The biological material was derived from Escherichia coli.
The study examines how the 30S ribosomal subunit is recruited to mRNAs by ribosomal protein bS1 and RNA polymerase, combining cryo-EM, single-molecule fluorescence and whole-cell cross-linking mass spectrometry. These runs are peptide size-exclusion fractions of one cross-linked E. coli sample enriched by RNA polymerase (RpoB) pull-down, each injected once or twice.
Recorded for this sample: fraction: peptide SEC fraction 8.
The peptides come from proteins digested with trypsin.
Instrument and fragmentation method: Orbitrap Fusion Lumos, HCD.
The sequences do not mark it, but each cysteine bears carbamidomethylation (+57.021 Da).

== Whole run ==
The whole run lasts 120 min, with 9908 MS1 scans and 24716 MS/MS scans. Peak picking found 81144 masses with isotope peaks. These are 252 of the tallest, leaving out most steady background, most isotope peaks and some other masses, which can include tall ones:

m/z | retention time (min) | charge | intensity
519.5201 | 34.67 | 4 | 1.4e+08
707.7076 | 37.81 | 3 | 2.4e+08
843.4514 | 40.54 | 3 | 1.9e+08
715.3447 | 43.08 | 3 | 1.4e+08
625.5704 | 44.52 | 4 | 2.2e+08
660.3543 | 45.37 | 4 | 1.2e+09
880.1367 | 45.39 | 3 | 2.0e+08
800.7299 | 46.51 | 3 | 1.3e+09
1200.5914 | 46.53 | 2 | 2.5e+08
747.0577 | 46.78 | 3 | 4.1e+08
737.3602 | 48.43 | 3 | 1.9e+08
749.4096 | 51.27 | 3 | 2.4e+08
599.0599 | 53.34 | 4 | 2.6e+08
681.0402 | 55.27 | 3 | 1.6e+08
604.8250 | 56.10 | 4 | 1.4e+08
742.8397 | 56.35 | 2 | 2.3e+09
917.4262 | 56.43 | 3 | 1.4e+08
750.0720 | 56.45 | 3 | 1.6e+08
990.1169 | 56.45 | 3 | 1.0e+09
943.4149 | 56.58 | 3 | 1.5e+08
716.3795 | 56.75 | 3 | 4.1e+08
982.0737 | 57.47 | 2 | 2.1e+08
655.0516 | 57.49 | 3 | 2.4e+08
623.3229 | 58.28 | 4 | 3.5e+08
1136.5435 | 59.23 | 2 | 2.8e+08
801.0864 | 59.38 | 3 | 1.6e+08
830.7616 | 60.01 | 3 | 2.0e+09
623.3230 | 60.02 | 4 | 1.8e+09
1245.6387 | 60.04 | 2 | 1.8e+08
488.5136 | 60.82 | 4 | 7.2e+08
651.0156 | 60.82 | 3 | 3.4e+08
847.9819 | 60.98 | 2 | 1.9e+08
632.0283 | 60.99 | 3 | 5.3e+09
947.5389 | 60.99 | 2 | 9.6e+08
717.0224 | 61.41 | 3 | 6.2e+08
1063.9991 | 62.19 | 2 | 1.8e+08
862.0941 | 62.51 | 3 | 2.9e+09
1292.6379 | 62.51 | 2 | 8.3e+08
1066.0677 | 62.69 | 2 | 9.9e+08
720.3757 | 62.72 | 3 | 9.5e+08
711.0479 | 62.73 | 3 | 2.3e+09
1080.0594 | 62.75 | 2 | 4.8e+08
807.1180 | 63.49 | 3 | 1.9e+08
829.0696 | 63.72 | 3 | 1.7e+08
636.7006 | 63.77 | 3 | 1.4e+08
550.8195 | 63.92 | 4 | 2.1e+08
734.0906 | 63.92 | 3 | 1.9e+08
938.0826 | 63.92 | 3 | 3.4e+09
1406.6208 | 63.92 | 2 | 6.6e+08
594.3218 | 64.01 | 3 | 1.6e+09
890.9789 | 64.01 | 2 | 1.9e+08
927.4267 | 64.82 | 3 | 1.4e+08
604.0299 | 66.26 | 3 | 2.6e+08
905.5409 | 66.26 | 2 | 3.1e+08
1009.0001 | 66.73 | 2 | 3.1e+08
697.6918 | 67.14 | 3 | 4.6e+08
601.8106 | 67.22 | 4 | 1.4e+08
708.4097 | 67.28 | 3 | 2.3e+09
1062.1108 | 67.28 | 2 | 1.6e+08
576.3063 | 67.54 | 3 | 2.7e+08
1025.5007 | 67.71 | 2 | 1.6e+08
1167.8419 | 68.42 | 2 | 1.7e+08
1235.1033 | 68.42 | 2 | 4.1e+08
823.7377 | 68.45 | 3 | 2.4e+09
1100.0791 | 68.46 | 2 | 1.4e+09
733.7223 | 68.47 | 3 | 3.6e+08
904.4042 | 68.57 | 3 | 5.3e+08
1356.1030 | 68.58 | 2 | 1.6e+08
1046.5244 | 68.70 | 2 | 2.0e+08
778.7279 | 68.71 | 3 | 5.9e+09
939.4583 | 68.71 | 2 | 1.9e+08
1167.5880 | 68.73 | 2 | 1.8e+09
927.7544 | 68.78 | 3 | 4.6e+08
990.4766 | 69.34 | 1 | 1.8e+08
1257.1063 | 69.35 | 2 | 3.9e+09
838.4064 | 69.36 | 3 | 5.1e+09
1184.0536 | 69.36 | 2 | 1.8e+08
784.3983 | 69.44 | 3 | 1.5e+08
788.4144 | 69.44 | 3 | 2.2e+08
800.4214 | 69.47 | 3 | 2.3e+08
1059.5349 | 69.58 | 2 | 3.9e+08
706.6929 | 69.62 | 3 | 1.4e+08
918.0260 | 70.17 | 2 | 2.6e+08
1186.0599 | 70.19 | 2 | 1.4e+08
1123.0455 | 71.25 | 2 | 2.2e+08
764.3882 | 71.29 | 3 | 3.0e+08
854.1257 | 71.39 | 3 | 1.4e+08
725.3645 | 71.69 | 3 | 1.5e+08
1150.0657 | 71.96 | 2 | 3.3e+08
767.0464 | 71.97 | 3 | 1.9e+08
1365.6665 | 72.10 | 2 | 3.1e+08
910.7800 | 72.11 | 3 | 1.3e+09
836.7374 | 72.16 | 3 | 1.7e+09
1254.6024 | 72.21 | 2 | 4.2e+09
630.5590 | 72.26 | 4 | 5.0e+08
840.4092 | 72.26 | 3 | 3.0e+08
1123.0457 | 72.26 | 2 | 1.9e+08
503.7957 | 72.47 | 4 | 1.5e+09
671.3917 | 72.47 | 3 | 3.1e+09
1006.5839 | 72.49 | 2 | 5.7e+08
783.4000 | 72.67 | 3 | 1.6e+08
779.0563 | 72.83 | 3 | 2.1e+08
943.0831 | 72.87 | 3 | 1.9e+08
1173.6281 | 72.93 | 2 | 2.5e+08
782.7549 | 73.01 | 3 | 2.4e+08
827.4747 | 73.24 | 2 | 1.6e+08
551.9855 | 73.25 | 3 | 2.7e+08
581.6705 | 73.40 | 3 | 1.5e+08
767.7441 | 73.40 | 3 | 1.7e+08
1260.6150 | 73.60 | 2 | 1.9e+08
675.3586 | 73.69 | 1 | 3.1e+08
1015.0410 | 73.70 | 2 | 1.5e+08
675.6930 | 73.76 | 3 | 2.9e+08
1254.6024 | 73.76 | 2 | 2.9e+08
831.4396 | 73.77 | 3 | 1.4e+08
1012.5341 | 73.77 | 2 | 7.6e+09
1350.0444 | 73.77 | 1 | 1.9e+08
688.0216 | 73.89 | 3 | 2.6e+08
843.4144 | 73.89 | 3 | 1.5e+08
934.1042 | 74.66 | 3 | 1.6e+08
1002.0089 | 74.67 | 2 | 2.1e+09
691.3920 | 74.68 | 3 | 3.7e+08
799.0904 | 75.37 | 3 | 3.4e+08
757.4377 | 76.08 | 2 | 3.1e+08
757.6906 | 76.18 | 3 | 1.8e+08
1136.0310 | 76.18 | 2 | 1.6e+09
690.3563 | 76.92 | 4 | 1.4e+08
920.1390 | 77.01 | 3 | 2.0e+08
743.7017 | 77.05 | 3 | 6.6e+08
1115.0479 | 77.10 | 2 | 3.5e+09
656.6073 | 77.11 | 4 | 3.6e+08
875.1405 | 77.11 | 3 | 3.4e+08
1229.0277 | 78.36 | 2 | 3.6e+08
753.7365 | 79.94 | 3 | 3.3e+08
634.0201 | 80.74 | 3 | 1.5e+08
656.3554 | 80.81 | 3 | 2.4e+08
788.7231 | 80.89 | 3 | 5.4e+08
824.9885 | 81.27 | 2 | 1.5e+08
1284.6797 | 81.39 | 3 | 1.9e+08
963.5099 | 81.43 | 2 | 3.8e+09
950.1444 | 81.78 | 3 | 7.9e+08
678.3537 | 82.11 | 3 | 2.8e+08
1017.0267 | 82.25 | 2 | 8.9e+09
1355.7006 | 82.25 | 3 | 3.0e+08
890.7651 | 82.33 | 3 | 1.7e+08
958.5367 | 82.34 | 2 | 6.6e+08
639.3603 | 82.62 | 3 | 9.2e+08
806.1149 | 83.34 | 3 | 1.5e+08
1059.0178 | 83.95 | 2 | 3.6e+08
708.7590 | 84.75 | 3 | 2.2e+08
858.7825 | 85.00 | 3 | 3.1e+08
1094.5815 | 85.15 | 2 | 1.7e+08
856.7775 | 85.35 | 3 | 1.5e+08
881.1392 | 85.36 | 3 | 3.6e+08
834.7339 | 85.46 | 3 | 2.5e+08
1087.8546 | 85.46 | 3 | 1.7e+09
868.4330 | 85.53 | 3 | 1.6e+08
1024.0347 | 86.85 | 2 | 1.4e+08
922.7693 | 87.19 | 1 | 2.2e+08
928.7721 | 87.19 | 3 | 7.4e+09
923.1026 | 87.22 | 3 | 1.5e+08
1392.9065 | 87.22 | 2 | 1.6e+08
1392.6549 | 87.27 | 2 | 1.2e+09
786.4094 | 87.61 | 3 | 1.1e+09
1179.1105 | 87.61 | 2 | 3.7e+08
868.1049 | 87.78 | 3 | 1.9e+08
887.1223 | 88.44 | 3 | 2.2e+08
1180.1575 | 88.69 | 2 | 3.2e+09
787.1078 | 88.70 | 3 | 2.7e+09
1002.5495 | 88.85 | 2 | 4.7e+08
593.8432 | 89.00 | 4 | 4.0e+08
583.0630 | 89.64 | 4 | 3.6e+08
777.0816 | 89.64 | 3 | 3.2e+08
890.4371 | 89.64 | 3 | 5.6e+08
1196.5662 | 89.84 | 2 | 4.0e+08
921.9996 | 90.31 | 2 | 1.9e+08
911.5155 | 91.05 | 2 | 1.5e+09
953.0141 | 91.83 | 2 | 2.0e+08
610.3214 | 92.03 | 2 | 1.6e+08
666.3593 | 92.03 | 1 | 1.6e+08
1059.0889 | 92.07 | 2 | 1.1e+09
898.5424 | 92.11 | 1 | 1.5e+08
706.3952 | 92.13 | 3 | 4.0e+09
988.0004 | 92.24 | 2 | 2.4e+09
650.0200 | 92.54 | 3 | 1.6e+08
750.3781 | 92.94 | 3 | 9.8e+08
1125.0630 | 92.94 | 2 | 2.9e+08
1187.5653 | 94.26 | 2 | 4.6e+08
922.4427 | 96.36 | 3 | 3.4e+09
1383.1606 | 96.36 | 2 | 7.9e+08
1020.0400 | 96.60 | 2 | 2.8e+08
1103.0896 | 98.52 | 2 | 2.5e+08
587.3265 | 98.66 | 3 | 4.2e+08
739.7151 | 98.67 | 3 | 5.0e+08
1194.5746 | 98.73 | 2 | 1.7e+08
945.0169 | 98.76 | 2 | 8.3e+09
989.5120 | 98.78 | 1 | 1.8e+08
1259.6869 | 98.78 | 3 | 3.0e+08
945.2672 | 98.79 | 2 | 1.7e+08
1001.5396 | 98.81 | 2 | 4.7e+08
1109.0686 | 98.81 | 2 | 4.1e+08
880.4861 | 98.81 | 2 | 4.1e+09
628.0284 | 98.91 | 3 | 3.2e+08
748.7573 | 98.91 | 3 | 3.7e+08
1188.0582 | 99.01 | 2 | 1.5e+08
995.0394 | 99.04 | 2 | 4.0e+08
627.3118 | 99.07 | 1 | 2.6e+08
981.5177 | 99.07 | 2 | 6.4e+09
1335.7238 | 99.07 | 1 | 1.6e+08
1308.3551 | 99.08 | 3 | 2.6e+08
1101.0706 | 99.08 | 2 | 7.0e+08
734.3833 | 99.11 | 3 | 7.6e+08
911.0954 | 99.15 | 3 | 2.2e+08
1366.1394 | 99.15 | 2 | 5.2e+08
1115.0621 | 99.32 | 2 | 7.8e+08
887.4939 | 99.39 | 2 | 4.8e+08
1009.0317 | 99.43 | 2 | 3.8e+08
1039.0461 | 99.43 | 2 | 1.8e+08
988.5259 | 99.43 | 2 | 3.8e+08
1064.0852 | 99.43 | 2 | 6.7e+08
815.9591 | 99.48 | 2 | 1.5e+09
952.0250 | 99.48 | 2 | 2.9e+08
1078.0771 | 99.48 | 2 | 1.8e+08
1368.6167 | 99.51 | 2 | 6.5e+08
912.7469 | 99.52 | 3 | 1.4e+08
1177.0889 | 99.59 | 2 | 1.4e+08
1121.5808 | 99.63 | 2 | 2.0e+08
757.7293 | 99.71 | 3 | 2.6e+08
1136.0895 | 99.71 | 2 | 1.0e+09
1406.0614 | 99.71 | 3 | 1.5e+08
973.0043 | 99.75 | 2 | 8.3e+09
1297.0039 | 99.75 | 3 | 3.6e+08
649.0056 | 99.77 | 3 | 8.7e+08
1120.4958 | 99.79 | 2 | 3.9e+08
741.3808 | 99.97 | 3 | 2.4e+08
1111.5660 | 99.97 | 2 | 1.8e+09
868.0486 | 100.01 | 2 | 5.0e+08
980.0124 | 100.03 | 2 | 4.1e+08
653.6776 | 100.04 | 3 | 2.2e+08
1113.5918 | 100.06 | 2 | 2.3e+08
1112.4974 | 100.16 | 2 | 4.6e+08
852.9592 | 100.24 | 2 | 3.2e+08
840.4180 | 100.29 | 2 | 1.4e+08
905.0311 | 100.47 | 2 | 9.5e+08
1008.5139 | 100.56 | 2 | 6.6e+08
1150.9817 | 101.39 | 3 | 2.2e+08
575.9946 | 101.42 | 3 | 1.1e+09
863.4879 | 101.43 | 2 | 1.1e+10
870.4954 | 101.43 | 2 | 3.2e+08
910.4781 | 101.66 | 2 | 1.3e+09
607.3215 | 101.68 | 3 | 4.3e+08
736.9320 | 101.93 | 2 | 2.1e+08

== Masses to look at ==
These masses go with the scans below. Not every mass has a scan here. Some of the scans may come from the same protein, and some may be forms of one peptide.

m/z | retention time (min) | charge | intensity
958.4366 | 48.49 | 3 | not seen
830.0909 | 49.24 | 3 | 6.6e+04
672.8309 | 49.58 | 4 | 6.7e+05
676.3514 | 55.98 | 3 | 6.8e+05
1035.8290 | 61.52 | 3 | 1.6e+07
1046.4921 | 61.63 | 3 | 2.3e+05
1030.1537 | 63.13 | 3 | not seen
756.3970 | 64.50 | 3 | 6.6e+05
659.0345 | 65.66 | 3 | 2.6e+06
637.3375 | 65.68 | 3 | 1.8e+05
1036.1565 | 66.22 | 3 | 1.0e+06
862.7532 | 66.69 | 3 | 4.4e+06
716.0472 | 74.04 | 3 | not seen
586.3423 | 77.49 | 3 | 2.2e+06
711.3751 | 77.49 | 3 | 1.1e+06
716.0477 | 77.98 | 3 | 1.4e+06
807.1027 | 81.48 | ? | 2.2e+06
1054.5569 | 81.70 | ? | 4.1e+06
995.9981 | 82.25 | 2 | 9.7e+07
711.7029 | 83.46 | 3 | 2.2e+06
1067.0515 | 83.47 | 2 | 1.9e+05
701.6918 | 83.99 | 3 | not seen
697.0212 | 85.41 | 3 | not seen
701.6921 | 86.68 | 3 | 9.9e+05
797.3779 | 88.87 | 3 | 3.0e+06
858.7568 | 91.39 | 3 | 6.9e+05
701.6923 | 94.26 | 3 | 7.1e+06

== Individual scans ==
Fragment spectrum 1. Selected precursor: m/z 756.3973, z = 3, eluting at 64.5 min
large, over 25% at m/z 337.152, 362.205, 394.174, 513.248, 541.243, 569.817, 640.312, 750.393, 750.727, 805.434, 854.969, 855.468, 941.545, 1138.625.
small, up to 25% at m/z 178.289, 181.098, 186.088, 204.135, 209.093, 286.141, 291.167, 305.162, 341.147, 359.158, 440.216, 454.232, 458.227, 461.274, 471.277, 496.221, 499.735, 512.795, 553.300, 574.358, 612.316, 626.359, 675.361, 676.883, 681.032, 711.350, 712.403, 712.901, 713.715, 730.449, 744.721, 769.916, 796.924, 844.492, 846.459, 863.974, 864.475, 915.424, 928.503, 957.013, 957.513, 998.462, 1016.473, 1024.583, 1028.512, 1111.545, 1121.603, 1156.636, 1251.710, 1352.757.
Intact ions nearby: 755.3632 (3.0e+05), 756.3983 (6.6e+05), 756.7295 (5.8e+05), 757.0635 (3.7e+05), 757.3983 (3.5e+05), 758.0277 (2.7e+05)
What it could be:
1. EPQGFVADATINT(-18.01)PNGVLVASGK - strong
From: Ribosome-associated factor Y (yfiA, P0AD51)
Interpreted peaks:
| m/z | ion |
|---|---|
| 541.243 | b5-H2O |
| 855.468 | y18^2 isotope |
| 1138.625 | y12 |
| 854.969 | y18^2 |
| 394.174 | b4-H2O |
| 805.434 | y17^2 |
| 337.152 | b3-H2O |
| 750.727 | p-NH3^3 |
| 640.312 | b6-H2O |
| 941.545 | y10 |
| 569.817 | y12^2 |
| 362.205 | y4 |
| 750.393 | p-H2O^3 |
| 957.513 | y20^2 isotope |
| 769.916 | y16^2 |
| 957.013 | y20^2 |
| 291.167 | y3 |
| 681.032 | y21^3 |
| 1251.710 | y13 |
| 574.358 | y6 |
| 512.795 | y11^2 |
| 209.093 | b2-H2O |
| 998.462 | b10-H2O |
| 471.277 | y10^2 |
| 1016.473 | b10 |
| 844.492 | y9 |
| 730.449 | y8 |
| 626.359 | y13^2 |
| 1024.583 | y11 |
| 461.274 | y5 |
| 846.459 | y18-NH3^2 |
| 928.503 | y19^2 |
| 676.883 | y14^2 |
| 711.350 | b7-H2O |
| 204.135 | y2 |
| 359.158 | internal ADAT |
| 1121.603 | y12-NH3 |
| 796.924 | y17-NH3^2 |
| 1352.757 | y14 |
| 186.088 | internal QG |
| 181.098 | internal T(-18.01)P |
| 915.424 | b9 |
| 712.901 | y15^2 isotope |
| 286.141 | internal VAD |
| 712.403 | y15^2 |
| 1111.545 | b11-H2O |

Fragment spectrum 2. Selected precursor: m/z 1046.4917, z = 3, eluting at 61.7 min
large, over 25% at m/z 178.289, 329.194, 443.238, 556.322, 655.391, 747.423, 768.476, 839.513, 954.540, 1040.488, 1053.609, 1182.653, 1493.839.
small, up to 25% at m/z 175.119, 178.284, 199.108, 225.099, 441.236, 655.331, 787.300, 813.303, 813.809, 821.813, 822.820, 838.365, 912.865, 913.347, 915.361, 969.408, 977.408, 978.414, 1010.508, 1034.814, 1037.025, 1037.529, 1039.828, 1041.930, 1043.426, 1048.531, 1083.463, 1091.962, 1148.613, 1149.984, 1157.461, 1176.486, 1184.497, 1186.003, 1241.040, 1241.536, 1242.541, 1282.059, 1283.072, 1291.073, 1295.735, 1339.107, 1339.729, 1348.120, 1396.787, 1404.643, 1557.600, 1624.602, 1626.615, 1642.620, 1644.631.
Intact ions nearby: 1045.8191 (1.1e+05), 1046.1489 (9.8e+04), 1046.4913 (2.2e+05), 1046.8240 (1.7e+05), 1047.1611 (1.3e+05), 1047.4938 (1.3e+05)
What it could be:
1. SHW(+31.99)SEQQQNNDNGSPTLEVDALVLNPGR - strong
From: Transcriptional regulatory protein CpxR (cpxR, P0AE89)
Interpreted peaks:
| m/z | ion |
|---|---|
| 1493.839 | y14 |
| 954.540 | y9 |
| 443.238 | y4 |
| 329.194 | y3 |
| 1053.609 | y10 |
| 556.322 | y5 |
| 1182.653 | y11 |
| 655.391 | y6 |
| 1040.488 | p-H2O^3 |
| 747.423 | y14^2 |
| 839.513 | y8 |
| 768.476 | y7 |
| 1644.631 | b14 |
| 225.099 | b2 |
| 1043.426 | b8 |
| 1295.735 | y12 |
| 1348.120 | b24^2 |
| 1283.072 | b23-NH3^2 |
| 813.809 | b14-H2O^2 |
| 912.865 | b16-H2O^2 |
| 978.414 | b17^2 |
| 1626.615 | b14-H2O |
| 822.820 | b14^2 |
| 1157.461 | b9 |
| 915.361 | b7 |
| 1176.486 | b21-H2O^2 |
| 441.236 | internal PTLE |
| 1339.107 | b24-H2O^2 |
| 969.408 | b17-H2O^2 |
| 1396.787 | y13 |
| 1083.463 | b19-H2O^2 |
| 1149.984 | b20^2 |
| 1557.600 | b13 |
| 655.331 | internal PTLEVD |
| 787.300 | b6 |
| 175.119 | y1 |
| 199.108 | internal PT |

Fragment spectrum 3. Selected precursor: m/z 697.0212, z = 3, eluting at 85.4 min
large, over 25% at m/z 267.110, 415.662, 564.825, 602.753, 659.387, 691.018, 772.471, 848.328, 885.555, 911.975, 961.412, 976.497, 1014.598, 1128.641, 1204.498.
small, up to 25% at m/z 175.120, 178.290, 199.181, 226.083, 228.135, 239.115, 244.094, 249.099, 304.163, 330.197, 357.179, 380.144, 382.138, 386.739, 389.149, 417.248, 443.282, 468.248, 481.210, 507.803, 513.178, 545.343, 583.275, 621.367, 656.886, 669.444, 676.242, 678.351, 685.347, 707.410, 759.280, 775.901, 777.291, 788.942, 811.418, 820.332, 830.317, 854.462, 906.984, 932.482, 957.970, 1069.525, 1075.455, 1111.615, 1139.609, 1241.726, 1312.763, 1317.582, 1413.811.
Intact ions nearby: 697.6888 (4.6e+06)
What it could be:
1. HEDMYTAINELINKLER - very strong
From: Ribosome-associated factor Y (yfiA, P0AD51)
Interpreted peaks:
| m/z | ion |
|---|---|
| 848.328 | b7 |
| 1128.641 | y9 |
| 772.471 | y6 |
| 911.975 | y15^2 |
| 659.387 | y5 |
| 976.497 | y16^2 |
| 885.555 | y7 |
| 961.412 | b8 |
| 267.110 | b2 |
| 1204.498 | b10 |
| 1014.598 | y8 |
| 564.825 | y9^2 |
| 415.662 | b7-H2O^2 |
| 691.018 | p-H2O^3 |
| 602.753 | b10^2 |
| 777.291 | b6 |
| 676.242 | b5 |
| 175.120 | y1 |
| 759.280 | b6-H2O |
| 443.282 | y7^2 |
| 1241.726 | y10 |
| 830.317 | b7-H2O |
| 1111.615 | y9-NH3 |
| 380.144 | b6-H2O^2 |
| 417.248 | y3 |
| 1317.582 | b11 |
| 244.094 | internal NE |
| 545.343 | y4 |
| 621.367 | y10^2 |
| 513.178 | b4 |
| 1075.455 | b9 |
| 1312.763 | y11 |
| 788.942 | y13^2 |
| 239.115 | a2 |
| 707.410 | y12^2 |
| 382.138 | b3 |
| 304.163 | y2 |
| 249.099 | b2-H2O |
| 854.462 | y14^2 |
| 481.210 | b8^2 |
| 957.970 | b16^2 |
| 1413.811 | y12 |
| 357.179 | internal INE |
| 507.803 | y8^2 |
| 656.886 | y11^2 |
| 389.149 | b6^2 |
| 228.135 | internal IN |
| 330.197 | y5^2 |
| 820.332 | a7 |
| 386.739 | y6^2 |
| 226.083 | internal NE-H2O |

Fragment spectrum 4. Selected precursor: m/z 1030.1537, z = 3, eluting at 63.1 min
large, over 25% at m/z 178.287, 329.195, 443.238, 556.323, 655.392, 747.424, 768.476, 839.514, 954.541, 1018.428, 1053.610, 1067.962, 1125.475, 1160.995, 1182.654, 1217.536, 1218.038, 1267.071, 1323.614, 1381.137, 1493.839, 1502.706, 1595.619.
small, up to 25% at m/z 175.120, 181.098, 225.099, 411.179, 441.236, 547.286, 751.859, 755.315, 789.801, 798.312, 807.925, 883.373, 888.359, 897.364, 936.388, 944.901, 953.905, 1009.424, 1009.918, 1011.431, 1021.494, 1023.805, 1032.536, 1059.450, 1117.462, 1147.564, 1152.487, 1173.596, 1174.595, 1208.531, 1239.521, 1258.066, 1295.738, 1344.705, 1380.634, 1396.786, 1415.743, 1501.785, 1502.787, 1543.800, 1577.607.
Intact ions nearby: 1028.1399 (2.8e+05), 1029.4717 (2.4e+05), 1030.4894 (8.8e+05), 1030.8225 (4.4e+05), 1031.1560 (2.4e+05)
Compared with scan 2, the neutral mass is about 49.01 Da lighter. The peaks in common include that scan's y8, y9, y10, y11, y12, y13, y14 and y14^2. Moved by the same mass, divided by the ion's charge: that scan's b14 to 1595.619, b14^2 to 798.312, b17^2 to 953.905, b24^2 to 1323.614.
What it could be:
1. SHWSEQQQNNDN(-17.03)GSPTLEVDALVLNPGR - weak
2. SHWSEQQQNN(-17.03)DNGSPTLEVDALVLNPGR - very weak
The site of the modification is ambiguous.
From: Transcriptional regulatory protein CpxR (cpxR, P0AE89), if the peptide is right
Interpreted peaks (best match):
| m/z | ion |
|---|---|
| 954.541 | y9 |
| 443.238 | y4 |
| 556.323 | y5 |
| 655.392 | y6 |
| 329.195 | y3 |
| 1218.038 | b22^2 isotope |
| 1182.654 | y11 |
| 1053.610 | y10 |
| 768.476 | y7 |
| 1160.995 | b21^2 |
| 1267.071 | b23^2 |
| 1217.536 | b22^2 |
| 1595.619 | b14 |
| 1381.137 | b25^2 isotope |
| 839.514 | y8 |
| 1125.475 | b9 |
| 1018.428 | b18^2 |
| 1067.962 | b19^2 |
| 1323.614 | b24^2 |
| 747.424 | y14^2 |
| 1493.839 | y14 |
| 1011.431 | b8 |
| 897.364 | b16^2 |
| 1295.738 | y12 |
| 1009.918 | b18-NH3^2 |
| 883.373 | b7 |
| 1380.634 | b25^2 |
| 755.315 | b6 |
| 1577.607 | b14-H2O |
| 798.312 | b14^2 |
| 888.359 | b16-H2O^2 |
| 944.901 | b17-H2O^2 |
| 953.905 | b17^2 |
| 1059.450 | b19-NH3^2 |
| 1152.487 | b21-NH3^2 |
| 1396.786 | y13 |
| 225.099 | b2 |
| 1208.531 | b22-H2O^2 |
| 1009.424 | b18-H2O^2 |
| 175.120 | y1 |
| 441.236 | internal PTLE |
| 1239.521 | b10 |
| 789.801 | b14-NH3^2 |
| 411.179 | b3 |
| 1258.066 | b23-H2O^2 |

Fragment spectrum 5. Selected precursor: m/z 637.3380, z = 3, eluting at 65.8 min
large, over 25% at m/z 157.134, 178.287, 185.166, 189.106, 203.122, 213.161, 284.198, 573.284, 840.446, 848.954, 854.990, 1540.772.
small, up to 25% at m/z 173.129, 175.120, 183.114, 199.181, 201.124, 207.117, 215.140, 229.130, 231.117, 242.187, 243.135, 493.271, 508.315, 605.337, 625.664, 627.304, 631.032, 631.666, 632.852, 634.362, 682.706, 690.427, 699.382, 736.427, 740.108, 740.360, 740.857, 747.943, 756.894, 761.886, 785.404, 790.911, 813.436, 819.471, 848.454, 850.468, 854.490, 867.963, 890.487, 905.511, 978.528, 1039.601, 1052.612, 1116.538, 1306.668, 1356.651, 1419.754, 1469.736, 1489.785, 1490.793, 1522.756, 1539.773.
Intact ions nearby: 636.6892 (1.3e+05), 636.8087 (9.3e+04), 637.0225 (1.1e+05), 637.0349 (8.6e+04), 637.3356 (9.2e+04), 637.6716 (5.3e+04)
What it could be:
1. ELKEEVGFGANDLTFLK - strong
From: ADP compounds hydrolase NudE (nudE, P45799)
Interpreted peaks:
| m/z | ion |
|---|---|
| 978.528 | y9 |
| 850.468 | y7 |
| 242.187 | y2-H2O |
| 508.315 | y4 |
| 631.666 | p-NH3^3 |
| 785.404 | b7 |
| 215.140 | a2 |
| 243.135 | b2 |
| 1539.773 | y14 |
| 1522.756 | y14-NH3 |
| 736.427 | y6 |

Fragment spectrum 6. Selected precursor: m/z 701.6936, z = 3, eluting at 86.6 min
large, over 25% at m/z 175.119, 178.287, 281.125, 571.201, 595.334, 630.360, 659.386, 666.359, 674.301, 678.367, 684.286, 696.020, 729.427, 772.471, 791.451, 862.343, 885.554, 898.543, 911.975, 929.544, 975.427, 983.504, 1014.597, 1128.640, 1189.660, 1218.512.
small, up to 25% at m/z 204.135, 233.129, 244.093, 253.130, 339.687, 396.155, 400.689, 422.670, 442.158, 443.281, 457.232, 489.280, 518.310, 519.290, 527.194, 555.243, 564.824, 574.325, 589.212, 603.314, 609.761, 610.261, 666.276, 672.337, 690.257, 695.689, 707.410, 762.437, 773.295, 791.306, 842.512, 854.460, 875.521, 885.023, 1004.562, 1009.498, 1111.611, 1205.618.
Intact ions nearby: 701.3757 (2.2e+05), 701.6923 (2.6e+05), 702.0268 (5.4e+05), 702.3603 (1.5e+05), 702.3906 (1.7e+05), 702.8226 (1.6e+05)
Against scan 3, this peptide measures about 14.02 Da heavier. Recurring here: that scan's y7, y7^2, y8, y9, y9^2, y12^2, y14^2 and y15^2. Shifted by that mass: that scan's b2 to 281.125, b3 to 396.155, b4 to 527.194, b5 to 690.257, b6 to 791.306.
What it could be:
1. HE(+14.02)DMYTAINELINKLER - strong
From: Ribosome-associated factor Y (yfiA, P0AD51)
Interpreted peaks:
| m/z | ion |
|---|---|
| 911.975 | y15^2 |
| 1128.640 | y9 |
| 983.504 | y16^2 |
| 772.471 | y6 |
| 862.343 | b7 |
| 281.125 | b2 |
| 659.386 | y5 |
| 885.554 | y7 |
| 975.427 | b8 |
| 696.020 | p-NH3^3 |
| 1014.597 | y8 |
| 175.119 | y1 |
| 1218.512 | b10 |
| 707.410 | y12^2 |
| 253.130 | a2 |
| 443.281 | y7^2 |
| 422.670 | b7-H2O^2 |
| 690.257 | b5 |
| 695.689 | p-H2O^3 |
| 791.306 | b6 |
| 1111.611 | y9-NH3 |
| 564.824 | y9^2 |
| 773.295 | b6-H2O |
| 610.261 | b10^2 isotope |
| 396.155 | b3 |
| 854.460 | y14^2 |
| 527.194 | b4 |
| 244.093 | internal NE |
| 609.761 | b10^2 |

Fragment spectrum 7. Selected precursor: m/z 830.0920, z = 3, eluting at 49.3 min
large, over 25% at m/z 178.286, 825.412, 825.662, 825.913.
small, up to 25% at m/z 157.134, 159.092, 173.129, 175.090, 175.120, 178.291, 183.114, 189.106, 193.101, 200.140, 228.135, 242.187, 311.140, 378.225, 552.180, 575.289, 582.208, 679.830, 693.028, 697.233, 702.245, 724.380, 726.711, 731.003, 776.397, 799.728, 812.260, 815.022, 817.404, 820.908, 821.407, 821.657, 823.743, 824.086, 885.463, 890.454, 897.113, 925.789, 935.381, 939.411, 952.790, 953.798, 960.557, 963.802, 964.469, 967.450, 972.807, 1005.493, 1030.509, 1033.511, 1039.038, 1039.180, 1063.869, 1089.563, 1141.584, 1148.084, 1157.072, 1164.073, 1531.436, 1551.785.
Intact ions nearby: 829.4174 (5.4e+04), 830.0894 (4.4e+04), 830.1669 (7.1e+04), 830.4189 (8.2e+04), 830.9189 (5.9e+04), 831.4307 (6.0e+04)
What it could be:
1. YFTPTVEVPICGHATVAAHYVR - weak
From: Uncharacterized isomerase YddE (yddE, P58292), if the peptide is right
Interpreted peaks:
| m/z | ion |
|---|---|
| 1039.038 | y19^2 |
| 693.028 | y19^3 |
| 776.397 | y14^2 |
| 824.086 | p-H2O^3 |
| 726.711 | y20^3 |
| 890.454 | y16^2 |
| 311.140 | b2 |
| 1551.785 | y14 |
| 1089.563 | y20^2 |
| 175.120 | y1 |

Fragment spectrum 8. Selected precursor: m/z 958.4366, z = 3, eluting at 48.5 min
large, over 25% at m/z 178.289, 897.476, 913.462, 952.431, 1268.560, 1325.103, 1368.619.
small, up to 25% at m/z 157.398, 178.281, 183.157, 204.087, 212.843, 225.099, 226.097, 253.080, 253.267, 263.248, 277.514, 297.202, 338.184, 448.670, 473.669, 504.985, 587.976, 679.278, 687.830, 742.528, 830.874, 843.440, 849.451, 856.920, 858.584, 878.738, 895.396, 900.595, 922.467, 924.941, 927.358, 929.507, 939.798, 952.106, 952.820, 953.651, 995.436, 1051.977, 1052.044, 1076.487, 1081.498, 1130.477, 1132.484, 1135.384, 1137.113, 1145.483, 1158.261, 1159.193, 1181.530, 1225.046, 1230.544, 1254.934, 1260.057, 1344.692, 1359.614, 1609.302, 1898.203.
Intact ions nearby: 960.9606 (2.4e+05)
What it could be:
1. HSLSSCVIAEENGDMERDYAYTIGR - strong
From: Metalloprotease PmbA (pmbA, P0AFK1)
Interpreted peaks:
| m/z | ion |
|---|---|
| 952.431 | p-H2O^3 |
| 1325.103 | y23^2 |
| 1368.619 | y24^2 |
| 1268.560 | y22^2 |
| 995.436 | y17^2 |
| 1051.977 | y18^2 |
| 1225.046 | y21^2 |
| 225.099 | b2 |
| 1181.530 | y20^2 |
| 687.830 | y11^2 |
| 1260.057 | y22-NH3^2 |
| 830.874 | y14^2 |
| 895.396 | y15^2 |
| 1359.614 | y24-H2O^2 |
| 843.440 | y7 |
| 338.184 | b3 |

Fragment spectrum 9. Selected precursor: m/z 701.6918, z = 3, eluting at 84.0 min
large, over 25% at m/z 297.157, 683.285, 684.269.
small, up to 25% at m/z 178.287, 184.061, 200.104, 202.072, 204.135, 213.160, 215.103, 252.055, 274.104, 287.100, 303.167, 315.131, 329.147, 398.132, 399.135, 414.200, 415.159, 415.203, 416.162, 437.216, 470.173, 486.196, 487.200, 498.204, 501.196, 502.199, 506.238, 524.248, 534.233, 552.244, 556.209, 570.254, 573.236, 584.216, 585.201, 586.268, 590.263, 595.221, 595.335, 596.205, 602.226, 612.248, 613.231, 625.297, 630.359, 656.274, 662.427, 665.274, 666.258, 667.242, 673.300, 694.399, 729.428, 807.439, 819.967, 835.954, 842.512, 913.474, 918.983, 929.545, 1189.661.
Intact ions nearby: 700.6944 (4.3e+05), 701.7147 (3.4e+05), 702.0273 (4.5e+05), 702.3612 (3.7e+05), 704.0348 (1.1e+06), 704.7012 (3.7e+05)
What it could be:
1. HEDMYTAINE(+14.02)LINKLER - very weak
2. HEDMYTAINELINKLE(+14.02)R - very weak
3. HED(+14.02)MYTAINELINKLER - very weak
The site of the modification is ambiguous.
From: Ribosome-associated factor Y (yfiA, P0AD51), if the peptide is right
Interpreted peaks (best match):
| m/z | ion |
|---|---|
| 918.983 | y15^2 |

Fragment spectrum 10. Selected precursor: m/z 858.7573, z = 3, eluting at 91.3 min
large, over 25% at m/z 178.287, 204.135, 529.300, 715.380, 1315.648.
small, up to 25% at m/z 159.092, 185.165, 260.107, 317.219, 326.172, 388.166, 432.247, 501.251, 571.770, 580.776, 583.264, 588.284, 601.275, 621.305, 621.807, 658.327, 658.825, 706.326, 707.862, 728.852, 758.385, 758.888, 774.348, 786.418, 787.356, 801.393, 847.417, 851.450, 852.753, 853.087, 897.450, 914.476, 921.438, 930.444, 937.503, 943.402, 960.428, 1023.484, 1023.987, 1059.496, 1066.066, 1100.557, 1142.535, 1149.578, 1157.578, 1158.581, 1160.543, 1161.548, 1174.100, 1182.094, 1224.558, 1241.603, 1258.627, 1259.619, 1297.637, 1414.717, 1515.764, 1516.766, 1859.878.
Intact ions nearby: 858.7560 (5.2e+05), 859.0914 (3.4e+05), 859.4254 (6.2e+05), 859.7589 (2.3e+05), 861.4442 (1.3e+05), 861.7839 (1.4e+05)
What it could be:
1. MQQLSGEWVTVGTGWQAWPDLGK - very strong
From: tRNA threonylcarbamoyladenosine biosynthesis protein TsaB (tsaB, P76256)
Interpreted peaks:
| m/z | ion |
|---|---|
| 529.300 | y5 |
| 1315.648 | y12 |
| 715.380 | y6 |
| 204.135 | y2 |
| 159.092 | W immonium |
| 853.087 | p-NH3^3 |
| 1059.496 | b9 |
| 786.418 | y7 |
| 1158.581 | y10 isotope |
| 1157.578 | y10 |
| 774.348 | b7 |
| 960.428 | b8 |
| 1259.619 | b11 |
| 914.476 | y8 |
| 260.107 | b2 |
| 388.166 | b3 |
| 852.753 | p-H2O^3 |
| 317.219 | y3 |
| 1100.557 | y9 |
| 1258.627 | y11 |
| 1241.603 | b11-H2O |
| 621.807 | y11-NH3^2 isotope |
| 621.305 | y11-NH3^2 |
| 501.251 | b4 |
| 1142.535 | b10-H2O |
| 1161.548 | b10 isotope |
| 1297.637 | y12-H2O |
| 1160.543 | b10 |
| 1516.766 | y14 isotope |
| 1515.764 | y14 |
| 326.172 | internal PDL |
| 1414.717 | y13 |
| 897.450 | y8-NH3 |
| 758.888 | y14^2 isotope |
| 943.402 | b8-NH3 |
| 432.247 | y4 |
| 588.284 | b5 |
| 1859.878 | b17 |
| 707.862 | y13^2 |
| 658.327 | y12^2 |
| 758.385 | y14^2 |

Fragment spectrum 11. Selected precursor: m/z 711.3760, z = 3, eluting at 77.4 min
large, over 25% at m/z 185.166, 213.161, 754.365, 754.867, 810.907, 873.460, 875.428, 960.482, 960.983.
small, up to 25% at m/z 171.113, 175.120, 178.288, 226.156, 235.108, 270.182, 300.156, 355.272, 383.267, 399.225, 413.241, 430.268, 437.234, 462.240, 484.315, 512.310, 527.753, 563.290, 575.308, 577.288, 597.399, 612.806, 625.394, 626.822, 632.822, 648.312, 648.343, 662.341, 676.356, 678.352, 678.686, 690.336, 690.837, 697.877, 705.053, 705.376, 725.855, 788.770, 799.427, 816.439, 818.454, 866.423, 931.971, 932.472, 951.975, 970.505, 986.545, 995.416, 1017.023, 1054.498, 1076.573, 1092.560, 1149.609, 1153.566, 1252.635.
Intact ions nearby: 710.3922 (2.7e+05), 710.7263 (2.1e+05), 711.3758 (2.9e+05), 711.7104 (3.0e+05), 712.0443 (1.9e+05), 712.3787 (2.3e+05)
What it could be:
1. VLGLELGADDYLPKPFNDR - very strong
From: Transcriptional regulatory protein CpxR (cpxR, P0AE89)
Interpreted peaks:
| m/z | ion |
|---|---|
| 960.983 | y17^2 isotope |
| 960.482 | y17^2 |
| 754.867 | y13^2 isotope |
| 754.365 | y13^2 |
| 810.907 | y14^2 |
| 875.428 | y15^2 |
| 185.166 | a2 |
| 873.460 | y7 |
| 213.161 | b2 |
| 270.182 | b3 |
| 648.312 | y5 |
| 355.272 | a4 |
| 932.472 | y16^2 isotope |
| 512.310 | b5 |
| 725.855 | y12^2 |
| 678.686 | y18^3 isotope |
| 625.394 | b6 |
| 383.267 | b4 |
| 171.113 | internal LG |
| 931.971 | y16^2 |
| 866.423 | y15-H2O^2 |
| 437.234 | y7^2 |
| 300.156 | internal GLE |
| 705.376 | p-H2O^3 |
| 678.352 | y18^3 |
| 413.241 | internal LGLE |
| 690.837 | y11^2 isotope |
| 986.545 | y8 |
| 1149.609 | y9 |
| 175.120 | y1 |
| 1017.023 | y18^2 |
| 575.308 | y9^2 |
| 690.336 | y11^2 |
| 632.822 | y10^2 |
| 951.975 | y17-NH3^2 |
| 226.156 | internal PK |
| 970.505 | b18-H2O^2 |
| 484.315 | a5 |
| 597.399 | a6 |

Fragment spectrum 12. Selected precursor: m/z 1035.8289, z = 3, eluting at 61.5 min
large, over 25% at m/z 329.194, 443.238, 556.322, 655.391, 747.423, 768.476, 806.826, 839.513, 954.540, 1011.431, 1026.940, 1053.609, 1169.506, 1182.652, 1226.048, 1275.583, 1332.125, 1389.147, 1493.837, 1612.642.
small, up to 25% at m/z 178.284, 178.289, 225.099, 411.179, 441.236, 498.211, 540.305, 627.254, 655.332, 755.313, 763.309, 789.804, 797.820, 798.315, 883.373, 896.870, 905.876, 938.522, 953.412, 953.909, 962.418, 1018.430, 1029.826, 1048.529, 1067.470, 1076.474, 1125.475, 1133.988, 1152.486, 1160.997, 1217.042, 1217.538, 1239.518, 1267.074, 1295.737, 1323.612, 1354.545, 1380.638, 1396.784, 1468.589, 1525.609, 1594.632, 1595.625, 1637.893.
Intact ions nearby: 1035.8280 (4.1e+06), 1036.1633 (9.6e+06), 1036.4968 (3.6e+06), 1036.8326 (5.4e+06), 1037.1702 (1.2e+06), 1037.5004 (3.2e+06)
Against scan 2, the neutral mass is about 31.99 Da lighter. The peaks in common include scan 2's y8, y9, y10, y11, y12, y13, y14 and y14^2. Shifted by that mass: scan 2's b6 to 755.313, b7 to 883.373, b8 to 1011.431, b9 to 1125.475, b13 to 1525.609.
What it could be:
1. SHWSEQQQNNDNGSPTLEVDALVLNPGR - very strong
From: Transcriptional regulatory protein CpxR (cpxR, P0AE89)
Interpreted peaks:
| m/z | ion |
|---|---|
| 954.540 | y9 |
| 1493.837 | y14 |
| 443.238 | y4 |
| 329.194 | y3 |
| 556.322 | y5 |
| 1182.652 | y11 |
| 655.391 | y6 |
| 747.423 | y14^2 |
| 1053.609 | y10 |
| 1612.642 | b14 |
| 768.476 | y7 |
| 839.513 | y8 |
| 1169.506 | b21^2 |
| 1026.940 | b18^2 |
| 806.826 | b14^2 |
| 1275.583 | b23^2 |
| 1332.125 | b24^2 |
| 1226.048 | b22^2 |
| 1389.147 | b25^2 |
| 1011.431 | b8 |
| 883.373 | b7 |
| 1295.737 | y12 |
| 1595.625 | b14-NH3 |
| 1029.826 | p-H2O^3 |
| 1076.474 | b19^2 |
| 1594.632 | b14-H2O |
| 441.236 | internal PTLE |
| 798.315 | b14-NH3^2 |
| 1267.074 | b23-NH3^2 |
| 755.313 | b6 |
| 1133.988 | b20^2 |
| 953.909 | b17-NH3^2 |
| 1018.430 | b18-NH3^2 |
| 1217.538 | b22-NH3^2 |
| 962.418 | b17^2 |
| 1125.475 | b9 |
| 797.820 | b14-H2O^2 |
| 1354.545 | b11 |
| 1468.589 | b12 |
| 225.099 | b2 |
| 1239.518 | b10 |
| 1396.784 | y13 |
| 1160.997 | b21-NH3^2 |
| 655.332 | internal PTLEVD |
| 1380.638 | b25-NH3^2 |
| 1525.609 | b13 |
| 763.309 | b13^2 |
| 411.179 | b3 |
| 905.876 | b16^2 |
| 540.305 | internal PTLEV |
| 1217.042 | b22-H2O^2 |
| 953.412 | b17-H2O^2 |
| 896.870 | b16-H2O^2 |
| 627.254 | b5 |
| 1323.612 | b24-NH3^2 |
| 1637.893 | y16 |
| 498.211 | b4 |
| 1067.470 | b19-H2O^2 |

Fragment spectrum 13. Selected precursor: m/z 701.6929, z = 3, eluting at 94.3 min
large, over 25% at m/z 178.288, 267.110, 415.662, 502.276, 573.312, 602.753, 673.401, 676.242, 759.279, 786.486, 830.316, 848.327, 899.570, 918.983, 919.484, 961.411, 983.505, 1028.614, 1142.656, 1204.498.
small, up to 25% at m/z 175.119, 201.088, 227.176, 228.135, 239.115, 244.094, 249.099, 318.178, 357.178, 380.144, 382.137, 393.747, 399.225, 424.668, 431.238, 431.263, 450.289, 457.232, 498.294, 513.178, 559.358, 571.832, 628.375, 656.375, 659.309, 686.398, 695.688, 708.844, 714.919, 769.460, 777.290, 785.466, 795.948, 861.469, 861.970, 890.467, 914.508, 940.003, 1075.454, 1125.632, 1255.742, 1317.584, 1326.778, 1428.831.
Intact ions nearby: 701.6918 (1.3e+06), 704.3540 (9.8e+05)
Relative to scan 3, this peptide measures about 14.02 Da heavier. Shared peaks include scan 3's b6, b7, b8, b9, b10, b10^2, b11 and y1. Shifted by that mass: that scan's y2 to 318.178, y3 to 431.263, y4 to 559.358, y5 to 673.401, y6 to 786.486.
What it could be:
1. HEDMYTAINELINKLE(+14.02)R - strong
From: Ribosome-associated factor Y (yfiA, P0AD51)
Interpreted peaks:
| m/z | ion |
|---|---|
| 1142.656 | y9 |
| 786.486 | y6 |
| 848.327 | b7 |
| 673.401 | y5 |
| 899.570 | y7 |
| 961.411 | b8 |
| 919.484 | y15^2 isotope |
| 267.110 | b2 |
| 918.983 | y15^2 |
| 983.505 | y16^2 |
| 1204.498 | b10 |
| 415.662 | b7-H2O^2 |
| 830.316 | b7-H2O |
| 1028.614 | y8 |
| 602.753 | b10^2 |
| 676.242 | b5 |
| 759.279 | b6-H2O |
| 431.263 | y3 |
| 777.290 | b6 |
| 695.688 | p-H2O^3 |
| 559.358 | y4 |
| 571.832 | y9^2 |
| 175.119 | y1 |
| 244.094 | internal NE |
| 1125.632 | y9-NH3 |
| 1255.742 | y10 |
| 239.115 | a2 |
| 861.970 | y14^2 isotope |
| 1317.584 | b11 |
| 450.289 | y7^2 |
| 380.144 | b6-H2O^2 |
| 1075.454 | b9 |
| 1326.778 | y11 |
| 628.375 | y10^2 |
| 357.178 | internal INE |
| 318.178 | y2 |
| 795.948 | y13^2 |
| 861.469 | y14^2 |
| 249.099 | b2-H2O |
| 513.178 | b4 |
| 393.747 | y6^2 |
| 228.135 | internal IN |
| 382.137 | b3 |
| 769.460 | y6-NH3 |
| 656.375 | y5-NH3 |
| 227.176 | internal LI |
| 424.668 | b7^2 |

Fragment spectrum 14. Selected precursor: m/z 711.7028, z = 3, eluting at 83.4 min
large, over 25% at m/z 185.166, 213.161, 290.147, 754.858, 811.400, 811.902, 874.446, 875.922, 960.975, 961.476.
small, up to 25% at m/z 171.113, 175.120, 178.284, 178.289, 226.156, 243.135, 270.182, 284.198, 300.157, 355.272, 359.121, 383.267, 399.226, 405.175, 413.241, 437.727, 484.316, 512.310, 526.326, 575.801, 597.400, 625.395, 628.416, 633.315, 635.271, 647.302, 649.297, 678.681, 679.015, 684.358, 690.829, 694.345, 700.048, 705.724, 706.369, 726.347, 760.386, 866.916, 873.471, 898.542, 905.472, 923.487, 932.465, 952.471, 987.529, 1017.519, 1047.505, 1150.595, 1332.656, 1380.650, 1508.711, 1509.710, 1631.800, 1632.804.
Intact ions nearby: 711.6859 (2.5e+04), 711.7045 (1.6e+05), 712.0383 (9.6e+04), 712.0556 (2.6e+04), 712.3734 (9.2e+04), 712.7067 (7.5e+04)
Compared with scan 11, the neutral mass is about 0.98 Da heavier. The peaks in common include scan 11's b2, b3, b4, b5, b6 and y1. Moved by the same mass, divided by the ion's charge: scan 11's y5 to 649.297, y7 to 874.446, y7^2 to 437.727, y8 to 987.529, y9 to 1150.595.
What it could be:
1. VLGLELGADDYLPKPFN(+0.98)DR - very strong
From: Transcriptional regulatory protein CpxR (cpxR, P0AE89)
Interpreted peaks:
| m/z | ion |
|---|---|
| 961.476 | y17^2 isotope |
| 960.975 | y17^2 |
| 754.858 | y13^2 |
| 811.902 | y14^2 isotope |
| 185.166 | a2 |
| 811.400 | y14^2 |
| 875.922 | y15^2 |
| 874.446 | y7 |
| 290.147 | y2 |
| 213.161 | b2 |
| 270.182 | b3 |
| 649.297 | y5 |
| 355.272 | a4 |
| 512.310 | b5 |
| 625.395 | b6 |
| 175.120 | y1 |
| 726.347 | y12^2 |
| 300.157 | internal GLE |
| 383.267 | b4 |
| 866.916 | y15-H2O^2 |
| 171.113 | internal LG |
| 413.241 | internal LGLE |
| 932.465 | y16^2 |
| 226.156 | internal PK |
| 690.829 | y11^2 |
| 679.015 | y18^3 isotope |
| 405.175 | y3 |
| 1150.595 | y9 |
| 437.727 | y7^2 |
| 987.529 | y8 |
| 243.135 | internal LE |
| 1509.710 | y13 isotope |
| 484.316 | a5 |
| 1508.711 | y13 |
| 575.801 | y9^2 |
| 678.681 | y18^3 |
| 284.198 | internal LGL |
| 1017.519 | y18^2 |
| 597.400 | a6 |
| 633.315 | y10^2 |
| 359.121 | internal GADD |
| 1380.650 | y11 |

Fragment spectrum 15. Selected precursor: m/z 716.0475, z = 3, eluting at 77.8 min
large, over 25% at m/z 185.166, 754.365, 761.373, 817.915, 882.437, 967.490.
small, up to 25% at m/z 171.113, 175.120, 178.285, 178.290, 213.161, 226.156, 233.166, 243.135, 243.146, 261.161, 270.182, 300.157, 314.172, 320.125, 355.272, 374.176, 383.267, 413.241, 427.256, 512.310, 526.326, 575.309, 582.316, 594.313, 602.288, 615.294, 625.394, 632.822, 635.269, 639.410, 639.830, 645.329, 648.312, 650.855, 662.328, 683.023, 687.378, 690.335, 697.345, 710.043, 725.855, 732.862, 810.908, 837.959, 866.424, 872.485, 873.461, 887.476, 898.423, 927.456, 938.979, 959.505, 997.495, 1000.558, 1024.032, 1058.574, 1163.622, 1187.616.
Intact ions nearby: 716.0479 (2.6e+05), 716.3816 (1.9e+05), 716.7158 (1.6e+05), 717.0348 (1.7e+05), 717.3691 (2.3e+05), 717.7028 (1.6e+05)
What it could be: unknown

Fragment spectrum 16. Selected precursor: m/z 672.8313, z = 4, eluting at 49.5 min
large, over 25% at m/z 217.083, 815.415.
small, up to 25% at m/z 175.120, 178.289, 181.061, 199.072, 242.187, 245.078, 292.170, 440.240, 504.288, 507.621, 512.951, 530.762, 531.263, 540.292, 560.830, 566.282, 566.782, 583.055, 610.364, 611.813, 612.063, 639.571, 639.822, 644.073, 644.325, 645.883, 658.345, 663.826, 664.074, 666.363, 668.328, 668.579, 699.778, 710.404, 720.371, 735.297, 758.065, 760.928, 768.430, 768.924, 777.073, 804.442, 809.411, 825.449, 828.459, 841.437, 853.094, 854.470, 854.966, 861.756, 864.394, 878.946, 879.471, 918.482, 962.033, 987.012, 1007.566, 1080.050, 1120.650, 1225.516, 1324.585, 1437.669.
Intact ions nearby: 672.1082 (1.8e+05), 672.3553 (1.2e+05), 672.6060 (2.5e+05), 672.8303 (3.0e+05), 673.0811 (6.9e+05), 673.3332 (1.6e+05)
What it could be:
1. DEN(+0.98)GIWHGEETEAVLKPEIVHER - weak
2. DEN(+0.98)GIWHGEETEAVLKPELVHER - weak
The sequence fits with Ile and with Leu.
From: tRNA threonylcarbamoyladenosine biosynthesis protein TsaB (tsaB, P76256)
Interpreted peaks (best match):
| m/z | ion |
|---|---|
| 815.415 | y21^3 |
| 217.083 | a2 |
| 879.471 | y7 |
| 245.078 | b2 |
| 242.187 | internal LK |
| 668.328 | p-H2O^4 |
| 720.371 | y18^3 |
| 668.579 | p-NH3^4 |
| 645.883 | y11^2 |
| 918.482 | y16^2 |
| 710.404 | y12^2 |
| 777.073 | y20^3 |
| 758.065 | y19^3 |
| 658.345 | y17^3 |
| 760.928 | y13^2 |
| 504.288 | y8^2 |
| 987.012 | y17^2 |
| 610.364 | y10^2 |
| 440.240 | y7^2 |
| 560.830 | y9^2 |
| 1007.566 | y8 |
| 699.778 | b12^2 |
| 507.621 | y13^3 |
| 611.813 | y21^4 |
| 825.449 | y14^2 |
| 735.297 | b13^2 |
| 175.120 | y1 |
| 1080.050 | y18^2 |
| 612.063 | y21^4 isotope |
| 644.073 | y22^4 |
| 1120.650 | y9 |
| 644.325 | y22^4 isotope |
| 583.055 | y20^4 |
| 540.292 | y4 |

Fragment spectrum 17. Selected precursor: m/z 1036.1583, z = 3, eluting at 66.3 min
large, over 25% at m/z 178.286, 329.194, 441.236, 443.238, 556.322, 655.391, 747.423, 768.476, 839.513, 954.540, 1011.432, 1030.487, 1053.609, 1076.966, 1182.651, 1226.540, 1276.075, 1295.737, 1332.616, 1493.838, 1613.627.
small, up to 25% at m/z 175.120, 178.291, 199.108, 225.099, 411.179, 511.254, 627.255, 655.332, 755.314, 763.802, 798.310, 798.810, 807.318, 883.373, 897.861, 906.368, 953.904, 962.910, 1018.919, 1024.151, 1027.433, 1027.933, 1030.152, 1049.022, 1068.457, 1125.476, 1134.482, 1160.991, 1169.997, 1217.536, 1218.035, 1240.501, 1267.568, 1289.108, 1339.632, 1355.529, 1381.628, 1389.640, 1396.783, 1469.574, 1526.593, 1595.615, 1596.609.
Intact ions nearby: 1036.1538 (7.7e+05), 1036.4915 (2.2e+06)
Compared with scan 12, this peptide measures about 0.99 Da heavier. Shared peaks include scan 12's y8, y9, y10, y11, y12, y13, y14 and y14^2. Shifted by that mass, divided by the ion's charge: scan 12's b10 to 1240.501, b11 to 1355.529, b12 to 1469.574, b13 to 1526.593, b13^2 to 763.802.
What it could be:
1. SHWSEQQQNN(+0.98)DNGSPTLEVDALVLNPGR - strong
2. SHWSEQQQNNDN(+0.98)GSPTLEVDALVLNPGR - very weak
The site of the modification is ambiguous.
From: Transcriptional regulatory protein CpxR (cpxR, P0AE89)
Interpreted peaks (best match):
| m/z | ion |
|---|---|
| 954.540 | y9 |
| 443.238 | y4 |
| 556.322 | y5 |
| 655.391 | y6 |
| 329.194 | y3 |
| 1493.838 | y14 |
| 1053.609 | y10 |
| 1182.651 | y11 |
| 1613.627 | b14 |
| 747.423 | y14^2 |
| 768.476 | y7 |
| 1030.487 | p-NH3^3 |
| 839.513 | y8 |
| 1011.432 | b8 |
| 1226.540 | b22^2 |
| 1276.075 | b23^2 |
| 1076.966 | b19^2 |
| 1332.616 | b24^2 |
| 1295.737 | y12 |
| 441.236 | internal PTLE |
| 883.373 | b7 |
| 1027.933 | b18^2 isotope |
| 807.318 | b14^2 |
| 1169.997 | b21^2 |
| 1596.609 | b14-NH3 |
| 1595.615 | b14-H2O |
| 1389.640 | b25^2 |
| 1125.476 | b9 |
| 962.910 | b17^2 |
| 755.314 | b6 |
| 1030.152 | p-H2O^3 |
| 1027.433 | b18^2 |
| 1267.568 | b23-NH3^2 |
| 1355.529 | b11 |
| 1134.482 | b20^2 |
| 1018.919 | b18-NH3^2 |
| 1218.035 | b22-NH3^2 |
| 798.810 | b14-NH3^2 |
| 225.099 | b2 |
| 1469.574 | b12 |
| 1068.457 | b19-NH3^2 |
| 1526.593 | b13 |
| 627.255 | b5 |
| 1396.783 | y13 |
| 1160.991 | b21-H2O^2 |
| 1240.501 | b10 |
| 411.179 | b3 |
| 655.332 | internal PTLEVD |
| 953.904 | b17-H2O^2 |
| 897.861 | b16-NH3^2 |
| 906.368 | b16^2 |
| 798.310 | b14-H2O^2 |
| 763.802 | b13^2 |
| 1339.632 | y25-H2O^2 |
| 1217.536 | b22-H2O^2 |
| 199.108 | internal PT |
| 175.120 | y1 |

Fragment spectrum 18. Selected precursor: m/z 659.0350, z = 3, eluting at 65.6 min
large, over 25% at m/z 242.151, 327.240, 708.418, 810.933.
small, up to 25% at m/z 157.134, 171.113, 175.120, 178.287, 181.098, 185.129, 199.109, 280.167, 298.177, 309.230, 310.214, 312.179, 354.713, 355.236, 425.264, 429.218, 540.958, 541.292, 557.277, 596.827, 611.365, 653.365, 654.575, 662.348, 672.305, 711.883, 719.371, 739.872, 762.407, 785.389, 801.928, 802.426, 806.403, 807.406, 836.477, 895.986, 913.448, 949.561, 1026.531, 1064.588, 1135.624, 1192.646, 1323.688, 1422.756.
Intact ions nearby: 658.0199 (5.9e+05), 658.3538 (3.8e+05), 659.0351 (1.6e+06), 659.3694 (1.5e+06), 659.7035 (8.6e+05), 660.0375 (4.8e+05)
What it could be:
1. ALGIPTVMGADIQPSVLHR - very strong
From: Phosphoenolpyruvate-dependent phosphotransferase system (ptsP, P37177)
Interpreted peaks:
| m/z | ion |
|---|---|
| 810.933 | y15^2 |
| 327.240 | a4 |
| 242.151 | b3 |
| 708.418 | y6 |
| 355.236 | b4 |
| 895.986 | y17^2 |
| 185.129 | b2 |
| 157.134 | a2 |
| 1192.646 | y11 |
| 836.477 | y7 |
| 1323.688 | y12 |
| 949.561 | y8 |
| 1064.588 | y9 |
| 662.348 | y12^2 |
| 354.713 | y6^2 |
| 280.167 | internal PTV-H2O |
| 711.883 | y13^2 |
| 425.264 | y3 |
| 298.177 | internal PTV |
| 802.426 | y15-NH3^2 |
| 175.120 | y1 |
| 762.407 | y14^2 |
| 1135.624 | y10 |
| 801.928 | y15-H2O^2 |
| 181.098 | internal PT-H2O |
| 429.218 | internal PTVM |
| 199.109 | internal PT |
| 1026.531 | b11 |
| 312.179 | y2 |
| 611.365 | y5 |
| 596.827 | y11^2 |
| 557.277 | internal PTVMGA |
| 1422.756 | y13 |
| 171.113 | internal LG |

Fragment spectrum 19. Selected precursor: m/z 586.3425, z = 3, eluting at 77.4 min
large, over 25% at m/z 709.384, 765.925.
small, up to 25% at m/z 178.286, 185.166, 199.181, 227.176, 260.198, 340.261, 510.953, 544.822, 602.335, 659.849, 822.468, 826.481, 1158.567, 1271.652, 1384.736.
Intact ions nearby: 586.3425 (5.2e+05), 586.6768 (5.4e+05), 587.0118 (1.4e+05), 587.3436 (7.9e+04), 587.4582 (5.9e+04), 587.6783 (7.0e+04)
What it could be:
1. ILLVDDDRE(+14.02)LTSLLK - weak
2. ILLVDDDR(+14.02)ELTSLLK - very weak
3. ILLVDDD(+14.02)RELTSLLK - very weak
The site of the modification is ambiguous.
From: Transcriptional regulatory protein CpxR (cpxR, P0AE89)
Interpreted peaks (best match):
| m/z | ion |
|---|---|
| 765.925 | y13^2 |
| 709.384 | y12^2 |
| 199.181 | a2 |
| 822.468 | y14^2 |
| 227.176 | b2 |
| 659.849 | y11^2 |
| 544.822 | y9^2 |
| 340.261 | b3 |
| 1384.736 | b12 |
| 602.335 | y10^2 |
| 260.198 | y2 |
| 510.953 | y13^3 |

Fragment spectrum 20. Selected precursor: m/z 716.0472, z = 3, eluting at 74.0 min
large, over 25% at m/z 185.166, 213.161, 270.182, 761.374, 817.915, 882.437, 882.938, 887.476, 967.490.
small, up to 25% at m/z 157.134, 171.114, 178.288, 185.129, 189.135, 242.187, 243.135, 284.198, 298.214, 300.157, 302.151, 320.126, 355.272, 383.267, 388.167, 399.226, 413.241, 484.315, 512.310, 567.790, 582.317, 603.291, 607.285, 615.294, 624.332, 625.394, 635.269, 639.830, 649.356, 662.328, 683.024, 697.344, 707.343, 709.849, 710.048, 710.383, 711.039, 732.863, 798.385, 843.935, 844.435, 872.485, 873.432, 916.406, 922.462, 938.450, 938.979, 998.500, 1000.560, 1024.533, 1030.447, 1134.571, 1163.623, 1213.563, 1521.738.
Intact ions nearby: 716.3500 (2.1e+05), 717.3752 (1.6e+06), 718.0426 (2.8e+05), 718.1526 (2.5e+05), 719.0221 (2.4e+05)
Compared with scan 11, this peptide measures about 14.01 Da heavier. Recurring here: scan 11's b2, b3, b4, b5 and b6. Moved by the same mass: that scan's y1 to 189.135, y5 to 662.328, y7 to 887.476, y8 to 1000.560, y9 to 1163.623.
What it could be:
1. VLGLELGADDYLPKPFNDR(+14.02) - weak
2. VLGLELGADDYLPKPFND(+14.02)R - very weak
The site of the modification is ambiguous.
From: Transcriptional regulatory protein CpxR (cpxR, P0AE89)
Interpreted peaks (best match):
| m/z | ion |
|---|---|
| 967.490 | y17^2 |
| 761.374 | y13^2 |
| 882.938 | y15^2 isotope |
| 817.915 | y14^2 |
| 887.476 | y7 |
| 185.166 | a2 |
| 882.437 | y15^2 |
| 213.161 | b2 |
| 270.182 | b3 |
| 242.187 | a3 |
| 662.328 | y5 |
| 512.310 | b5 |
| 355.272 | a4 |
| 732.863 | y12^2 |
| 697.344 | y11^2 |
| 625.394 | b6 |
| 873.432 | y15-H2O^2 |
| 683.024 | y18^3 |
| 300.157 | internal GLE |
| 938.979 | y16^2 |
| 383.267 | b4 |
| 189.135 | y1 |
| 413.241 | internal LGLE |
| 171.114 | internal LG |
| 1000.560 | y8 |
| 710.383 | p-H2O^3 isotope |
| 1163.623 | y9 |
| 1521.738 | y13 |
| 284.198 | internal LGL |
| 243.135 | internal LE |
| 582.317 | y9^2 |
| 710.048 | p-H2O^3 |
| 484.315 | a5 |
| 639.830 | y10^2 |

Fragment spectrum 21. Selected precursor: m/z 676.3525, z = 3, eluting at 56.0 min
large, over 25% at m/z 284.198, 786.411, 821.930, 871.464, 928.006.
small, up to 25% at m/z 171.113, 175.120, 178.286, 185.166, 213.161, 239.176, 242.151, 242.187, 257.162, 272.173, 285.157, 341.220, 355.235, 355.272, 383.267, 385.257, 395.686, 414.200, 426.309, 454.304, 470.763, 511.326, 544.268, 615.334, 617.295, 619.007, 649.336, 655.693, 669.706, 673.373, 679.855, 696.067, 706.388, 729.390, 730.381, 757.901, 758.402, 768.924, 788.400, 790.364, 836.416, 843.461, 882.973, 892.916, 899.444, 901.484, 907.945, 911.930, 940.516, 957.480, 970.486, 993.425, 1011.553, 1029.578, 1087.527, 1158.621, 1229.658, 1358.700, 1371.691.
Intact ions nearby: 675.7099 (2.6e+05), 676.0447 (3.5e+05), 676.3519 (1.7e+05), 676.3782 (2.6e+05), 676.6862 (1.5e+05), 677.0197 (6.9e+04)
What it could be:
1. LVE(+14.02)YHQMTAPLIGYYSK - weak
From: Adenylate kinase (adk, P69442), if the peptide is right
Interpreted peaks:
| m/z | ion |
|---|---|
| 185.166 | a2 |
| 213.161 | b2 |
| 470.763 | y8^2 |
| 907.945 | y15^2 |
| 940.516 | y8 |
| 1087.527 | b9 |
| 730.381 | y6 |
| 617.295 | y5 |
| 843.461 | y7 |
| 649.336 | b11^2 |
| 544.268 | b9^2 |
| 957.480 | y16^2 |
| 836.416 | y14^2 |
| 1011.553 | y9 |
| 1371.691 | y12 |

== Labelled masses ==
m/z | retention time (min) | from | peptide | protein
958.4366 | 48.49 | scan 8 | HSLSSCVIAEENGDMERDYAYTIGR | pmbA
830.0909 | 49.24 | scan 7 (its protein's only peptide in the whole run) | YFTPTVEVPICGHATVAAHYVR (uncertain) | yddE, if the peptide is right (rests on one peptide)
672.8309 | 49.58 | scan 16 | DEN(+0.98)GIWHGEETEAVLKPEIVHER (I or L uncertain) | tsaB
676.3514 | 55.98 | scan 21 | LVE(+14.02)YHQMTAPLIGYYSK (only a guess) | adk, if the peptide is right
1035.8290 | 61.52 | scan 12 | SHWSEQQQNNDNGSPTLEVDALVLNPGR | cpxR
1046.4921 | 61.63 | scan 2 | SHW(+31.99)SEQQQNNDNGSPTLEVDALVLNPGR | cpxR
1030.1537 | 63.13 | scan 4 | SHWSEQQQNNDN(-17.03)GSPTLEVDALVLNPGR (uncertain) | cpxR, if the peptide is right
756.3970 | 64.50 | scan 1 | EPQGFVADATINT(-18.01)PNGVLVASGK | yfiA
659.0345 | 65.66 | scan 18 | ALGIPTVMGADIQPSVLHR | ptsP
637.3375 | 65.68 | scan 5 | ELKEEVGFGANDLTFLK | nudE
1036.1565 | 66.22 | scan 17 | SHWSEQQQNN(+0.98)DNGSPTLEVDALVLNPGR (site uncertain) | cpxR
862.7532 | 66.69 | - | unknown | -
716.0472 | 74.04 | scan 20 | VLGLELGADDYLPKPFNDR(+14.02) (site uncertain) | cpxR
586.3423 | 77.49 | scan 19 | ILLVDDDRE(+14.02)LTSLLK (site uncertain) | cpxR
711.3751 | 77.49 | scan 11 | VLGLELGADDYLPKPFNDR | cpxR
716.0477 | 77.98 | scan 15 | unknown | -
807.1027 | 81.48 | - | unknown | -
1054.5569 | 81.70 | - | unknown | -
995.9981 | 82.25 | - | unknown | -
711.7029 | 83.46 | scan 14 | VLGLELGADDYLPKPFN(+0.98)DR | cpxR
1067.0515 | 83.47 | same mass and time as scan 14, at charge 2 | VLGLELGADDYLPKPFN(+0.98)DR | cpxR
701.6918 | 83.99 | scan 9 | HEDMYTAINE(+14.02)LINKLER (only a guess) | yfiA, if the peptide is right
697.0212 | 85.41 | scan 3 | HEDMYTAINELINKLER | yfiA
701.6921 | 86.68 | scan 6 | HE(+14.02)DMYTAINELINKLER | yfiA
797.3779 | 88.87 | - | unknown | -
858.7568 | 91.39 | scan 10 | MQQLSGEWVTVGTGWQAWPDLGK | tsaB
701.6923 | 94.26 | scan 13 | HEDMYTAINELINKLE(+14.02)R | yfiA

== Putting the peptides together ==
- Scans 1, 3, 6 and 13: 2 peptides of Ribosome-associated factor Y (yfiA, P0AD51). These scans cover residues 44-83 of its 113 residues. Scan 9 may belong here too.
- Scans 2, 11, 12, 14, 17, 19 and 20: 3 peptides of Transcriptional regulatory protein CpxR (cpxR, P0AE89). These scans cover residues 4-18, 87-105 and 118-145 of its 232 residues. Scan 4 may belong here too.
- Scans 10 and 16: 2 peptides of tRNA threonylcarbamoyladenosine biosynthesis protein TsaB (tsaB, P76256). These scans cover residues 130-175 of its 231 residues.